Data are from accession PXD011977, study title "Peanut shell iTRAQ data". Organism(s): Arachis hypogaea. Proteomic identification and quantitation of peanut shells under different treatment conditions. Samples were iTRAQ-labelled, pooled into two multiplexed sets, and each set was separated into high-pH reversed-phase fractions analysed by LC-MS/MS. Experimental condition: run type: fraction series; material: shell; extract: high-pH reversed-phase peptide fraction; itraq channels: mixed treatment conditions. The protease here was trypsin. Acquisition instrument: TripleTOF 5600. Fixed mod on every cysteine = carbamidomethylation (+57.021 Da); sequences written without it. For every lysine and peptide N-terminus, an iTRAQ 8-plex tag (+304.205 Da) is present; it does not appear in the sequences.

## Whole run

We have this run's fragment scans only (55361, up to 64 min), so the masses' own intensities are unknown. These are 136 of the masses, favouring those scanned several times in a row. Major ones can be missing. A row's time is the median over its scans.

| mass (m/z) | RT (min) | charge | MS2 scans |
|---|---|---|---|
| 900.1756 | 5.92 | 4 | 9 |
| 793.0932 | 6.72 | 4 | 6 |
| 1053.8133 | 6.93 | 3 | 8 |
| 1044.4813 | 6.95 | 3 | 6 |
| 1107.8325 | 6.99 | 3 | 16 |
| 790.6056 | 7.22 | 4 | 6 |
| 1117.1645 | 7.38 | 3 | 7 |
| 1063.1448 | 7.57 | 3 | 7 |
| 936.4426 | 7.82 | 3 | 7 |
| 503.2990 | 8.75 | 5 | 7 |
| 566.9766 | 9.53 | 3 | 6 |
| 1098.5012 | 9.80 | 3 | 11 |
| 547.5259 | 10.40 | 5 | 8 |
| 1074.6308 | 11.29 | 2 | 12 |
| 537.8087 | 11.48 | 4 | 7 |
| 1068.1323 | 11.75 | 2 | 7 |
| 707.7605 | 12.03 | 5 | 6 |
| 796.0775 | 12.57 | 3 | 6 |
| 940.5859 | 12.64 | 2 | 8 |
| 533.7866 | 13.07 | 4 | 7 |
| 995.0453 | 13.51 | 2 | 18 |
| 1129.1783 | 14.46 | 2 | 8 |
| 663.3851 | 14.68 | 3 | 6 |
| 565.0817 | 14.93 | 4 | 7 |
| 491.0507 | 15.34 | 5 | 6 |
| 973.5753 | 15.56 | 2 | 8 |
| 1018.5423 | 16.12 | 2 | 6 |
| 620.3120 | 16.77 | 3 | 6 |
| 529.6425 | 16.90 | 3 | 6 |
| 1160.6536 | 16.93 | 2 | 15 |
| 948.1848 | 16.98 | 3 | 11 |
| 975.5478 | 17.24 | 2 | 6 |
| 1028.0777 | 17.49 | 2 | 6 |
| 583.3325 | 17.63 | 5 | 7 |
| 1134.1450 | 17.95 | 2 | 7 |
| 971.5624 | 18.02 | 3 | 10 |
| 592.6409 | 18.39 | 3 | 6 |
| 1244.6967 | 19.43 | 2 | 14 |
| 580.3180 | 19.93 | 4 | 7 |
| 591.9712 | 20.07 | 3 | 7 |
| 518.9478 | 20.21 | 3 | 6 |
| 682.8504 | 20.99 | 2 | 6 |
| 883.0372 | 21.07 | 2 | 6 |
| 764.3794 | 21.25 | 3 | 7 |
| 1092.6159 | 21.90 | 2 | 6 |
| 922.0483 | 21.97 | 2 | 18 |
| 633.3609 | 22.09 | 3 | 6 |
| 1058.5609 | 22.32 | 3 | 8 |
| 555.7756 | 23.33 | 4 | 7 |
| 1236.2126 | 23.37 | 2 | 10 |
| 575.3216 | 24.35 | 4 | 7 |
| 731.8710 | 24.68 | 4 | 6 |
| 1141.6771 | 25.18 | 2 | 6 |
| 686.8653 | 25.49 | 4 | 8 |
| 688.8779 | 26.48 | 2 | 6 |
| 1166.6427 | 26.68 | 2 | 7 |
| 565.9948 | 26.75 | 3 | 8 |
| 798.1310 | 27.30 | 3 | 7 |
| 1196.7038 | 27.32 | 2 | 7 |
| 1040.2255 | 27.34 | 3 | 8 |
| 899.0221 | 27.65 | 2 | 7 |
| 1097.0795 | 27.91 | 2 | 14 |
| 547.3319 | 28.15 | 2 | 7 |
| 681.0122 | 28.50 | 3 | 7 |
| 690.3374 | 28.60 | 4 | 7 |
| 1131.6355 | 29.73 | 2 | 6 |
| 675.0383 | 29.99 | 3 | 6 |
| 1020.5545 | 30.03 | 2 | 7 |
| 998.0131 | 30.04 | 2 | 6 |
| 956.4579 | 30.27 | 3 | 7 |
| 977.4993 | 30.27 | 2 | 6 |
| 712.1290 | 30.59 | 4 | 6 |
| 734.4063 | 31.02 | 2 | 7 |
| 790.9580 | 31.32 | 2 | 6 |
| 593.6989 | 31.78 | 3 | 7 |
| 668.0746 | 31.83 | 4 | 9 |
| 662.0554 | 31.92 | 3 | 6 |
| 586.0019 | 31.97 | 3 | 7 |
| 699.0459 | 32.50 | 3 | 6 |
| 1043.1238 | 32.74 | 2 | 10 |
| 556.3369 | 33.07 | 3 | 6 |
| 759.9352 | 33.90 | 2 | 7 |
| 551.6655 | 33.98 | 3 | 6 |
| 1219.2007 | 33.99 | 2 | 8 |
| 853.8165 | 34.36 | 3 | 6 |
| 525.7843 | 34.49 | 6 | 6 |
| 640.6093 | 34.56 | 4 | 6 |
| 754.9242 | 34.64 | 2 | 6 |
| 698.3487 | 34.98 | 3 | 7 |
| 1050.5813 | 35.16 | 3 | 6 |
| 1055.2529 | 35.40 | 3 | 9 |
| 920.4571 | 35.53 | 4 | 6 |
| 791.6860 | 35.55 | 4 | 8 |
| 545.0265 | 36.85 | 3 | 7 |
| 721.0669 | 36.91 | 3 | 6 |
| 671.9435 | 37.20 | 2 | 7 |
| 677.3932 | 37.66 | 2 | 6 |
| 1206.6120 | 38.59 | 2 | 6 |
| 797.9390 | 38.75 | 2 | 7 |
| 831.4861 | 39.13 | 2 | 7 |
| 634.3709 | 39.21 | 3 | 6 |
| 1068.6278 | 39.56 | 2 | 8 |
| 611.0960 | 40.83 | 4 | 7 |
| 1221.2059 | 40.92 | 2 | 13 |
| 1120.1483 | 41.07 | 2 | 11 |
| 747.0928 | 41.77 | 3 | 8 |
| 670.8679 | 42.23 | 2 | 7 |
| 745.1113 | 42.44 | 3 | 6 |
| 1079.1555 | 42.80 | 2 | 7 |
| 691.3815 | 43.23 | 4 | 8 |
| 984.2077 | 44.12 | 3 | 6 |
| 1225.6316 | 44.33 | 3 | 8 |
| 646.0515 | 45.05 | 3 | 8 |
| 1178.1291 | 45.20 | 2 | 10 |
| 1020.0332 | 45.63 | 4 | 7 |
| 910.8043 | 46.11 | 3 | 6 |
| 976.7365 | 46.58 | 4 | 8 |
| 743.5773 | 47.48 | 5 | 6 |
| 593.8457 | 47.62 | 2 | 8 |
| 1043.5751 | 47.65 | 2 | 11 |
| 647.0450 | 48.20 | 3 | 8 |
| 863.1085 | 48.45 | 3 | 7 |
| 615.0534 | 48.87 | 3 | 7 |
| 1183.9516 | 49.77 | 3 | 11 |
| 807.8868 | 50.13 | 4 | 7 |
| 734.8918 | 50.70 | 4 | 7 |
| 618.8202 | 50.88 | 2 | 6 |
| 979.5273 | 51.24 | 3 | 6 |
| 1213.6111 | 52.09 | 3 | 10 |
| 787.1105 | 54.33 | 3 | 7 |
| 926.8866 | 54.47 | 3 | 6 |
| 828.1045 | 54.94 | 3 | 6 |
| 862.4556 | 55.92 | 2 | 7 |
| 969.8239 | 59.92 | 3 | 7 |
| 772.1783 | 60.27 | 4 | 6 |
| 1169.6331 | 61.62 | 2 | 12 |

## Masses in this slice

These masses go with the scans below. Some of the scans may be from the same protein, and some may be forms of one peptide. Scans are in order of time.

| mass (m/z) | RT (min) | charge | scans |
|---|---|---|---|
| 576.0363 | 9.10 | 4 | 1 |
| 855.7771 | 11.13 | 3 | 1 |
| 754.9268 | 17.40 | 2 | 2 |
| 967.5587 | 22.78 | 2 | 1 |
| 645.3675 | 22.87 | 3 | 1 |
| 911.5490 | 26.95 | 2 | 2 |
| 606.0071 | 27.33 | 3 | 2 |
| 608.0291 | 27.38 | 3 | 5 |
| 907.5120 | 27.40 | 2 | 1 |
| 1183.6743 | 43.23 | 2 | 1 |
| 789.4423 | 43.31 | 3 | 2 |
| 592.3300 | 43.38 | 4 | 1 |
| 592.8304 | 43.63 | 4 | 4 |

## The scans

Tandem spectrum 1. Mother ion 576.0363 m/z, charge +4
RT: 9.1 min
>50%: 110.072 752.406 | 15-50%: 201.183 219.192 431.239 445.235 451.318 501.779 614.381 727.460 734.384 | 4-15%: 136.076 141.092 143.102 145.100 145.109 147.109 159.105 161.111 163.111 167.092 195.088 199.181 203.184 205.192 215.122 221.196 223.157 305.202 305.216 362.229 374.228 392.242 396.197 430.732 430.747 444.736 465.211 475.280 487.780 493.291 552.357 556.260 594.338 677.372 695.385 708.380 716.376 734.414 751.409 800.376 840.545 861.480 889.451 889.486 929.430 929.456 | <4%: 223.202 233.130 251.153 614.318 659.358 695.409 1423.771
Possible peptides:
  GHDGEEVTETQDFTK (0.90)
From: DNA-directed RNA polymerase subunit beta (Ahy_A10g051073, A0A445BBG2)
Marked peaks:
451.318 y1 +K
552.357 y2 +T
362.229 b1 +G
614.318 b3 +HD
800.376 b5 +GE
929.430 b6 +E
465.211 b6^2+
556.260 b8-18^2+
110.072 immonium H
Likely interfering peptide: STTTGHLIYK/3 at m/z 577.00, with b2 493.291, b3 594.338, b4 695.385, y3 727.460, b5 752.406, y4 840.545

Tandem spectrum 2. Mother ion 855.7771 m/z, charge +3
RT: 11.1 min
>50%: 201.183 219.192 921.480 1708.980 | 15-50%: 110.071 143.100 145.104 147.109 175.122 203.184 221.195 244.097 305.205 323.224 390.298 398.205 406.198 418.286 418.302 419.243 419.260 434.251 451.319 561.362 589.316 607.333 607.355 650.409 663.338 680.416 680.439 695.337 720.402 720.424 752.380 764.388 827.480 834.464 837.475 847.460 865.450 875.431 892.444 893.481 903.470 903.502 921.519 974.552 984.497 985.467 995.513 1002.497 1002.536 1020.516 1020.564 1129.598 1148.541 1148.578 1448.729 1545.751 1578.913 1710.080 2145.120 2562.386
Possible peptides:
  NSTINSVPSGGVQQQTGSLSSGR (0.99)
From: NOT2/NOT3/NOT5 C-terminal domain-containing protein (Ahy_A03g016805, A0A445E4I5)
Marked peaks:
175.122 y1 +R
406.198 y4 +SSG
663.338 y7 +GSL
764.388 y8 +T
892.444 y9 +Q
1020.516 y10 +Q
1148.578 y11 +Q
1448.729 y15
1545.751 y16 +P
419.260 b1 +N
607.333 b3 +ST
720.424 b4 +I
834.464 b5 +N
921.480 b6 +S
1020.564 b7 +V
875.431 y9-17
1002.497 y10-18
589.316 b3-18
903.470 b6-18
1002.536 b7-18
398.205 int(NSVP)

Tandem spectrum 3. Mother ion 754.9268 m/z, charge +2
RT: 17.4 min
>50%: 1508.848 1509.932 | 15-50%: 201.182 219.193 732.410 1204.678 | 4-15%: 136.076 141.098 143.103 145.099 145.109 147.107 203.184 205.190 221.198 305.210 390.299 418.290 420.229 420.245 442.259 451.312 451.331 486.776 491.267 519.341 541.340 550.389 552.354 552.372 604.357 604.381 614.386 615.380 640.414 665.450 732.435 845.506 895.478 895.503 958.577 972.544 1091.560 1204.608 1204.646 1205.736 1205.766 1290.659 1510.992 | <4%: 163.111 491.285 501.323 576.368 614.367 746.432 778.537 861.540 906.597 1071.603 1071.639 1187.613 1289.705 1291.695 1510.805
Possible peptides:
  LTFNDYK (0.85)
From: MD-2-related lipid-recognition domain-containing protein (Ahy_A07g031635, A0A445C4M4)
Marked peaks:
451.312 y1 +K
614.386 y2 +Y
1091.560 y6
418.290 b1 +L
519.341 b2 +T
895.478 b5 +FND
501.323 b2-18
390.299 a1
746.432 prec-17^2+
1508.848 prec
136.076 immonium Y
305.210 whole tag

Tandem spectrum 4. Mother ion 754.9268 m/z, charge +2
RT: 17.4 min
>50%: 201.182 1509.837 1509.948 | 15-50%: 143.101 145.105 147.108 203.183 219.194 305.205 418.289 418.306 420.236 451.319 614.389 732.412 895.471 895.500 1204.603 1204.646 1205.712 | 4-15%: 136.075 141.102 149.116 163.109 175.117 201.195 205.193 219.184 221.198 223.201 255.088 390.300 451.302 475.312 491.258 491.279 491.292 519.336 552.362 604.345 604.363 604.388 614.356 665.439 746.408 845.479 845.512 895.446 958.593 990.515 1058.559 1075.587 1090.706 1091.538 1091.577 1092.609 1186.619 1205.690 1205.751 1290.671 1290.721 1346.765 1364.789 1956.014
The same precursor as scan 3 and at about the same time. Recurring here: scan 3's b1, b2, b5, y1, y2 and y6.
Possible peptides:
  LTFNDYK (0.75)
From: MD-2-related lipid-recognition domain-containing protein (Ahy_A07g031635, A0A445C4M4), if the peptide is right
Marked peaks:
451.319 y1 +K
614.389 y2 +Y
990.515 y5 +FND
1091.577 y6 +T
418.289 b1 +L
519.336 b2 +T
895.471 b5 +FND
1058.559 b6 +Y
390.300 a1
746.408 prec-17^2+
136.075 immonium Y

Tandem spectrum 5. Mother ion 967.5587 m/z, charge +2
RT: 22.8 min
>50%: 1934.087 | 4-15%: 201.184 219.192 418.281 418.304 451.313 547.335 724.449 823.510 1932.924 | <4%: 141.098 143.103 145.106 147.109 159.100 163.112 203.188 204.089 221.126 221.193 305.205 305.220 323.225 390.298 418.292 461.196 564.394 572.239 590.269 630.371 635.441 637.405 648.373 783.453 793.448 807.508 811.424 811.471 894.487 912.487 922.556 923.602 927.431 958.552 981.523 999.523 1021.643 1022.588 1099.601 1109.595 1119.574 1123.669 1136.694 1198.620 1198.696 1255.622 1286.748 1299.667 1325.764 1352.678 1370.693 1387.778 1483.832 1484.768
Possible peptides:
  IETYTSQATALK (0.99)
From: ubiquitinyl hydrolase 1 (Ahy_A05g021852, A0A444YX62)
Marked peaks:
451.313 y1 +K
564.394 y2 +L
635.441 y3 +A
807.508 y5 +AT
1022.588 y7 +SQ
1123.669 y8 +T
1286.748 y9 +Y
1387.778 y10 +T
418.292 b1 +I
547.335 b2 +E
648.373 b3 +T
912.487 b5 +YT
999.523 b6 +S
1198.620 b8 +QA
1299.667 b9 +T
1370.693 b10 +A
630.371 b3-18
793.448 b4-18
894.487 b5-18
981.523 b6-18
1109.595 b7-18
1352.678 b10-18
390.298 a1
958.552 prec-18^2+
1934.087 prec

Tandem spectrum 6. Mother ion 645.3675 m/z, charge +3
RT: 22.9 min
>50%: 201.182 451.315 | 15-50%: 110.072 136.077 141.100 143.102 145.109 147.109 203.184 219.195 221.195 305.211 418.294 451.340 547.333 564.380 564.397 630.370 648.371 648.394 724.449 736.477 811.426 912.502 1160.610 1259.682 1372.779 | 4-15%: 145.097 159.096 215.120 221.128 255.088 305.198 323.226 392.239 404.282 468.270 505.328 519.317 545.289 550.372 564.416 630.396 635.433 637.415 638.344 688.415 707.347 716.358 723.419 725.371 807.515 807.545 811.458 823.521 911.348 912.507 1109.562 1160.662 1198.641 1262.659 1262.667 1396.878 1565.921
Same neutral mass as scan 5, at another charge and at about the same time. Recurring here: scan 5's b1, b2, b5, b8, y1, y2, y3 and y5.
Possible peptides:
  IETYTSQATALK (0.99)
From: ubiquitinyl hydrolase 1 (Ahy_A05g021852, A0A444YX62)
Marked peaks:
451.315 y1 +K
564.397 y2 +L
635.433 y3 +A
736.477 y4 +T
807.515 y5 +A
418.294 b1 +I
547.333 b2 +E
648.394 b3 +T
811.458 b4 +Y
912.502 b5 +T
1198.641 b8 +SQA
630.370 b3-18
1109.562 b7-18
136.077 immonium Y
305.211 whole tag

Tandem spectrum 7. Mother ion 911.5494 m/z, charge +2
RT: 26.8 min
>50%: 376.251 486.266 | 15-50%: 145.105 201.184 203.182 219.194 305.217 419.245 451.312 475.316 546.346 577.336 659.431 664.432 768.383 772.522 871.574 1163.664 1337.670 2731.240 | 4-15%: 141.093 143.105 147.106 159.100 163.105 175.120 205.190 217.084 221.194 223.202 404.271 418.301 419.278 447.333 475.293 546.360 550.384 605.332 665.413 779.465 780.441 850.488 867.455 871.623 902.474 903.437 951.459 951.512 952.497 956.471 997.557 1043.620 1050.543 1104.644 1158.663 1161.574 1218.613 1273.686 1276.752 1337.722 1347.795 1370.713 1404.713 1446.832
Possible peptides:
  AVALIVGDN[Deamidated]NVK (0.98)
From: Superoxide dismutase [Cu-Zn] (Ahy_B10g106154, A0A444XAB7)
Marked peaks:
451.312 y1 +K
550.384 y2 +V
664.432 y3 +N
779.465 y4 +N[Deamidated]
951.512 y6 +GD
1163.664 y8 +IV
1276.752 y9 +L
1347.795 y10 +A
1446.832 y11 +V
376.251 b1 +A
475.316 b2 +V
546.360 b3 +A
659.431 b4 +L
772.522 b5 +I
1043.620 b8 +VGD
1158.663 b9 +N[Deamidated]

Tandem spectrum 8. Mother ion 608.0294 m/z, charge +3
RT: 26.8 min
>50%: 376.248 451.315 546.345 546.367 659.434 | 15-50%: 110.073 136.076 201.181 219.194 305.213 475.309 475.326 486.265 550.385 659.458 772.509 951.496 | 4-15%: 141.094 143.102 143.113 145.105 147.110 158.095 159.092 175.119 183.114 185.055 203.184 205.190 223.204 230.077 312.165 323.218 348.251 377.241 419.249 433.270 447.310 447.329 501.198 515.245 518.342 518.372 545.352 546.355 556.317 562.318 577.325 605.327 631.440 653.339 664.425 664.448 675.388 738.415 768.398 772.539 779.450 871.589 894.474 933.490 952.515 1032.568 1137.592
Same neutral mass as scan 7, at another charge and at about the same time. Shared peaks include that scan's b3, b4, b5, y1, y2, y3, y4 and y6.
Possible peptides:
  AVALIVGDN[Deamidated]NVK (0.95)
From: Superoxide dismutase [Cu-Zn] (Ahy_B10g106154, A0A444XAB7)
Marked peaks:
451.315 y1 +K
550.385 y2 +V
664.425 y3 +N
779.450 y4 +N[Deamidated]
894.474 y5 +D
951.496 y6 +G
376.248 b1 +A
475.309 b2 +V
546.355 b3 +A
659.434 b4 +L
772.509 b5 +I
871.589 b6 +V
933.490 y6-18
1032.568 y7-18
348.251 a1
447.329 a2
631.440 a4
305.213 whole tag

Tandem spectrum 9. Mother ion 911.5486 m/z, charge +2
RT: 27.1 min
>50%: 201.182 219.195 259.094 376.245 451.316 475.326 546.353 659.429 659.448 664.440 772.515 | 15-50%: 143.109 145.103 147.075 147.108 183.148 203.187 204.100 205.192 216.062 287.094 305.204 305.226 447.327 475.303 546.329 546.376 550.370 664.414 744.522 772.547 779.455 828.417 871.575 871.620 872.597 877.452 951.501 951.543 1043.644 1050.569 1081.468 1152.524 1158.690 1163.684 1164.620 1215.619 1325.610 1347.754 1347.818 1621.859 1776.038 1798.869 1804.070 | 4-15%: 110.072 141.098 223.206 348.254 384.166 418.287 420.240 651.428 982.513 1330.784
Same precursor as scan 7 and at about the same time. A modification may sit on another residue here, which would move the fragments between the two sites. Recurring here: scan 7's b1, b2, b3, b5, b8, y1, y4 and y6.
Possible peptides:
  AVALIVGDNN[Deamidated]VK (0.60)
  AVALIVGDN[Deamidated]NVK (0.30)
Too few site-determining ions to place the modification firmly.
From: Superoxide dismutase [Cu-Zn] (Ahy_B10g106154, A0A444XAB7)
Marked peaks for the first candidate:
451.316 y1 +K
779.455 y4 +NN[Deamidated]V
951.501 y6 +GD
1050.569 y7 +V
1347.754 y10 +ALI
376.245 b1 +A
475.326 b2 +V
546.353 b3 +A
659.448 b4 +L
772.515 b5 +I
871.575 b6 +V
1043.644 b8 +GD
877.452 y5-17
348.254 a1
447.327 a2
744.522 a5

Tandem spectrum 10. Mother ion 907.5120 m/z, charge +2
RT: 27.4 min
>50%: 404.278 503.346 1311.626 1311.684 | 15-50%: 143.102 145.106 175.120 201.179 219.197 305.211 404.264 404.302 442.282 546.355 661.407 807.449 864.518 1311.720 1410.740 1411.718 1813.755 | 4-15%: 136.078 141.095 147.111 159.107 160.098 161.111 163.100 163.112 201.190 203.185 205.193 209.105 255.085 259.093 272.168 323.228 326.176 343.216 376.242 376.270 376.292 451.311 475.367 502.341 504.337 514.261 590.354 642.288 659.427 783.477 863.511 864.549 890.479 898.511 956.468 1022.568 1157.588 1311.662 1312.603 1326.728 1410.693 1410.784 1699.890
Possible peptides:
  VVPGNMELVEVAPR (0.99)
From: Sister chromatid cohesion protein DCC1 (Ahy_A06g030023, A0A445CUY0)
Marked peaks:
175.120 y1 +R
272.168 y2 +P
343.216 y3 +A
442.282 y4 +V
783.477 y7 +LVE
1157.588 y10 +NME
1311.662 y12 +PG
1410.740 y13 +V
404.278 b1 +V
503.346 b2 +V
326.176 y3-17
376.292 a1
898.511 prec-18^2+
642.288 int(PGNMEL)
305.211 whole tag

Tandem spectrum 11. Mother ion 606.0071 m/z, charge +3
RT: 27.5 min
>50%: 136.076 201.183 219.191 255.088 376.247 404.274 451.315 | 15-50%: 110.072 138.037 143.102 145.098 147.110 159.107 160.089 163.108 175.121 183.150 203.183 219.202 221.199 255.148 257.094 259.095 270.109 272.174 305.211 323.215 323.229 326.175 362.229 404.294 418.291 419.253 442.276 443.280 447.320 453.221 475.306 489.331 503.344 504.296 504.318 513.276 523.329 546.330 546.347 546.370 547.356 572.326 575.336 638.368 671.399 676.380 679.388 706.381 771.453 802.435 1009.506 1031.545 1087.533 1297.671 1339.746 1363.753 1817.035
Possible peptides:
  VVPGNMELVEVAPR isolated at M+2 (0.80)
From: Sister chromatid cohesion protein DCC1 (Ahy_A06g030023, A0A445CUY0), if the peptide is right
Marked peaks:
175.121 y1 +R
272.174 y2 +P
442.276 y4 +VA
404.274 b1 +V
503.344 b2 +V
771.453 b5 +PGN
1031.545 b7 +ME
255.148 y2-17
513.276 y9-18^2+
305.211 whole tag

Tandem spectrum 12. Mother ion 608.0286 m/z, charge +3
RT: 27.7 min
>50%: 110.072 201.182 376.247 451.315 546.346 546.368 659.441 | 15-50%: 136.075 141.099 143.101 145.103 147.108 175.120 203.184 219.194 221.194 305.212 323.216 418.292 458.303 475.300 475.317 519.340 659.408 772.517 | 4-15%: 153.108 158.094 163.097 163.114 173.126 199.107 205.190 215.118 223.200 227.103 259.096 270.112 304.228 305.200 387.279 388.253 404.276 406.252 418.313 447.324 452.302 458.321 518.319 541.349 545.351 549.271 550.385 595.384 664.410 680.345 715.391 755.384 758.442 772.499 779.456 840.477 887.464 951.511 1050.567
Possible peptides:
  AVALIVGDN[Deamidated]NVK (0.50)
  AVALIVGDNN[Deamidated]VK (0.50)
Too few site-determining ions to place the modification firmly.
From: Superoxide dismutase [Cu-Zn] (Ahy_B10g106154, A0A444XAB7)
Marked peaks for the first candidate:
451.315 y1 +K
550.385 y2 +V
779.456 y4 +N[Deamidated]N
951.511 y6 +GD
1050.567 y7 +V
376.247 b1 +A
475.317 b2 +V
546.346 b3 +A
659.441 b4 +L
772.517 b5 +I
447.324 a2
305.212 whole tag

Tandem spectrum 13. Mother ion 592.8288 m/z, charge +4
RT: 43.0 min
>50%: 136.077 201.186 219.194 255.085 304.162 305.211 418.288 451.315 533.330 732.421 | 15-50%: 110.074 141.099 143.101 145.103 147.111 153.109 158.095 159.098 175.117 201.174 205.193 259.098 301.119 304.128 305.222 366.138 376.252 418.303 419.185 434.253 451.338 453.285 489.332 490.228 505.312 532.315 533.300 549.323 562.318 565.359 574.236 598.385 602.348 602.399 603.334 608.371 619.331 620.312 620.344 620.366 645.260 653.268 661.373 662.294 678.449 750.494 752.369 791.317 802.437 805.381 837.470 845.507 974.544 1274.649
Possible peptides:
  AENLLEQGDMVLAINK isolated at M+2 (0.95)
From: Pro-apoptotic serine protease NMA111 (Ahy_A03g011350, A0A445DQH7)
Marked peaks:
451.315 y1 +K
565.359 y2 +N
678.449 y3 +I
376.252 b1 +A
619.331 b3 +EN
732.421 b4 +L
845.507 b5 +L
974.544 b6 +E
1274.649 b9 +QGD
305.211 whole tag

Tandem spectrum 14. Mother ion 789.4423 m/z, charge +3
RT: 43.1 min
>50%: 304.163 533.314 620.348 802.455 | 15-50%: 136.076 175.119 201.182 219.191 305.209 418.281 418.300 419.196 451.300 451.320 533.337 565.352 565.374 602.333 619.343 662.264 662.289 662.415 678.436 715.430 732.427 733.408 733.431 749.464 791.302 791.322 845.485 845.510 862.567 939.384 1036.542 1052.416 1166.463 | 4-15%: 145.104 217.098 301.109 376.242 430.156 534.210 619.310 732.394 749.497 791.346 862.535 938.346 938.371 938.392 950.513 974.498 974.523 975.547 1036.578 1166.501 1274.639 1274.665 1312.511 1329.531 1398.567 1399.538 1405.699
Possible peptides:
  AENLLEQGDMVLAINK (0.90)
From: Pro-apoptotic serine protease NMA111 (Ahy_A03g011350, A0A445DQH7)
Marked peaks:
451.320 y1 +K
565.352 y2 +N
678.436 y3 +I
862.567 y5 +LA
619.343 b3 +AEN
732.427 b4 +L
845.510 b5 +L
1274.665 b9
1405.699 b10 +M

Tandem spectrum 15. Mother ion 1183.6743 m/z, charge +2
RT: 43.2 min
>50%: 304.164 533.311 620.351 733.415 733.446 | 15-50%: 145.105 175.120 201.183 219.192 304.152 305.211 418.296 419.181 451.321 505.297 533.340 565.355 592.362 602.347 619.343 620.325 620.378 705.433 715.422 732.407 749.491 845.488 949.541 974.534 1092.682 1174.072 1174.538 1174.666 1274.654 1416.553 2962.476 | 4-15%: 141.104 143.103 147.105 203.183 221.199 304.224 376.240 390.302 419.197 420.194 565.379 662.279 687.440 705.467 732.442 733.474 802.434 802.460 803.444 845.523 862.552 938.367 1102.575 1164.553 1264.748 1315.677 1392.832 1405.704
The same neutral mass as scan 14, at another charge and at about the same time. Shared peaks include scan 14's b3, b9, b10, y1, y2 and y5.
Possible peptides:
  AENLLEQGDMVLAINK (0.99)
From: Pro-apoptotic serine protease NMA111 (Ahy_A03g011350, A0A445DQH7)
Marked peaks:
451.321 y1 +K
565.355 y2 +N
749.491 y4 +AI
862.552 y5 +L
1092.682 y7 +MV
1264.748 y9 +GD
505.297 b2 +AE
619.343 b3 +N
732.407 b4 +L
845.488 b5 +L
974.534 b6 +E
1274.654 b9 +QGD
1405.704 b10 +M
732.442 y4-17
845.523 y5-17
1174.666 prec-18^2+

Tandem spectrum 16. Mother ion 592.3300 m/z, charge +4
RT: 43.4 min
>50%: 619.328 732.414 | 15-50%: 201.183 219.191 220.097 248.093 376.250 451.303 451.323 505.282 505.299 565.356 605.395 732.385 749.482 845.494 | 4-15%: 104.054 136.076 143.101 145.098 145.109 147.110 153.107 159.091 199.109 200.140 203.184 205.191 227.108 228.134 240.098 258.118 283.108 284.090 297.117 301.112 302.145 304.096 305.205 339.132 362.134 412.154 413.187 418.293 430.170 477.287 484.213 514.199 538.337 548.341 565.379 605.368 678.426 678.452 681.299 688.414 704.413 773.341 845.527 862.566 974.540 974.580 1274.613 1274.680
The same neutral mass as scan 14, in a different charge state and at about the same time. Shared peaks include scan 14's b3, b4, b5, y1, y2, y3 and y5.
Possible peptides:
  AENLLEQGDMVLAINK (0.99)
From: Pro-apoptotic serine protease NMA111 (Ahy_A03g011350, A0A445DQH7)
Marked peaks:
451.323 y1 +K
565.356 y2 +N
678.452 y3 +I
749.482 y4 +A
862.566 y5 +L
376.250 b1 +A
505.299 b2 +E
619.328 b3 +N
732.414 b4 +L
845.494 b5 +L
974.540 b6 +E
548.341 y2-17
845.527 y5-17
538.337 y7-17^2+
200.140 int(NL-28)
228.134 int(NL)
301.112 int(QGD)
304.096 int(GDM)
104.054 immonium M

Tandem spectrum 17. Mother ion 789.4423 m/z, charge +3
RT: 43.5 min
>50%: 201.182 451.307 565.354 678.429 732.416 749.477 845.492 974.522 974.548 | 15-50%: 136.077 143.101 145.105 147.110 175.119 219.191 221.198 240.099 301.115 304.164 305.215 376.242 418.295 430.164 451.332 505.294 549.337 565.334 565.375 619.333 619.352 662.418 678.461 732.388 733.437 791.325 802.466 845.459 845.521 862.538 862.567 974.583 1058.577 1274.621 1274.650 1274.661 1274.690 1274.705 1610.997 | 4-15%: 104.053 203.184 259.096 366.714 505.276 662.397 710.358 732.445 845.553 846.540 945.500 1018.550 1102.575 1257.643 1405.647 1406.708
Same precursor as scan 14 and at about the same time. Shared peaks include that scan's b3, b4, b5, b9, y2 and y5.
Possible peptides:
  AENLLEQGDMVLAINK (0.99)
From: Pro-apoptotic serine protease NMA111 (Ahy_A03g011350, A0A445DQH7)
Marked peaks:
565.354 y2 +NK
749.477 y4 +AI
862.567 y5 +L
505.294 b2 +AE
619.333 b3 +N
732.416 b4 +L
845.492 b5 +L
974.548 b6 +E
1274.650 b9 +QGD
732.445 y4-17
845.553 y5-17
1257.643 b9-17
301.115 int(QGD)
104.053 immonium M

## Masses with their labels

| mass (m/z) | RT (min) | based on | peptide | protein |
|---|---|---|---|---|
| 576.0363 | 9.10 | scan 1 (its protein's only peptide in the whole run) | GHDGEEVTETQDFTK | DNA-directed RNA polymerase subunit beta (A0A445BBG2) (rests on one peptide) |
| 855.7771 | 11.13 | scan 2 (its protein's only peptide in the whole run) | NSTINSVPSGGVQQQTGSLSSGR | NOT2/NOT3/NOT5 C-terminal domain-containing protein (A0A445E4I5) (rests on one peptide) |
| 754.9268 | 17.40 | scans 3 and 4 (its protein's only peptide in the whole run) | LTFNDYK | MD-2-related lipid-recognition domain-containing protein (A0A445C4M4) (rests on one peptide) |
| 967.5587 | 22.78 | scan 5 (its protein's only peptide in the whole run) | IETYTSQATALK | ubiquitinyl hydrolase 1 (A0A444YX62) (rests on one peptide) |
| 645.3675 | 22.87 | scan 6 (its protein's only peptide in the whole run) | IETYTSQATALK | ubiquitinyl hydrolase 1 (A0A444YX62) (rests on one peptide) |
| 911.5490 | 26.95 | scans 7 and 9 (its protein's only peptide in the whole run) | AVALIVGDN[Deamidated]NVK | Superoxide dismutase [Cu-Zn] (A0A444XAB7) (rests on one peptide) |
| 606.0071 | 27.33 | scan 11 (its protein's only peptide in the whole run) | VVPGNMELVEVAPR isolated at M+2 (uncertain) | Sister chromatid cohesion protein DCC1 (A0A445CUY0), if the peptide is right (rests on one peptide) |
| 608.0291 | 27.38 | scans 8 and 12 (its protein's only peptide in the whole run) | AVALIVGDN[Deamidated]NVK | Superoxide dismutase [Cu-Zn] (A0A444XAB7) (rests on one peptide) |
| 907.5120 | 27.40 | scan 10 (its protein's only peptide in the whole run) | VVPGNMELVEVAPR | Sister chromatid cohesion protein DCC1 (A0A445CUY0) (rests on one peptide) |
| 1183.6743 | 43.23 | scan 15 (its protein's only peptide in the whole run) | AENLLEQGDMVLAINK | Pro-apoptotic serine protease NMA111 (A0A445DQH7) (rests on one peptide) |
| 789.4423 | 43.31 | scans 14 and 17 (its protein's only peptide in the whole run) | AENLLEQGDMVLAINK | Pro-apoptotic serine protease NMA111 (A0A445DQH7) (rests on one peptide) |
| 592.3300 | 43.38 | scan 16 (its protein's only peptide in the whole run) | AENLLEQGDMVLAINK | Pro-apoptotic serine protease NMA111 (A0A445DQH7) (rests on one peptide) |
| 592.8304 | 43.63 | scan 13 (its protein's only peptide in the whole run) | AENLLEQGDMVLAINK isolated at M+2 | Pro-apoptotic serine protease NMA111 (A0A445DQH7) (rests on one peptide) |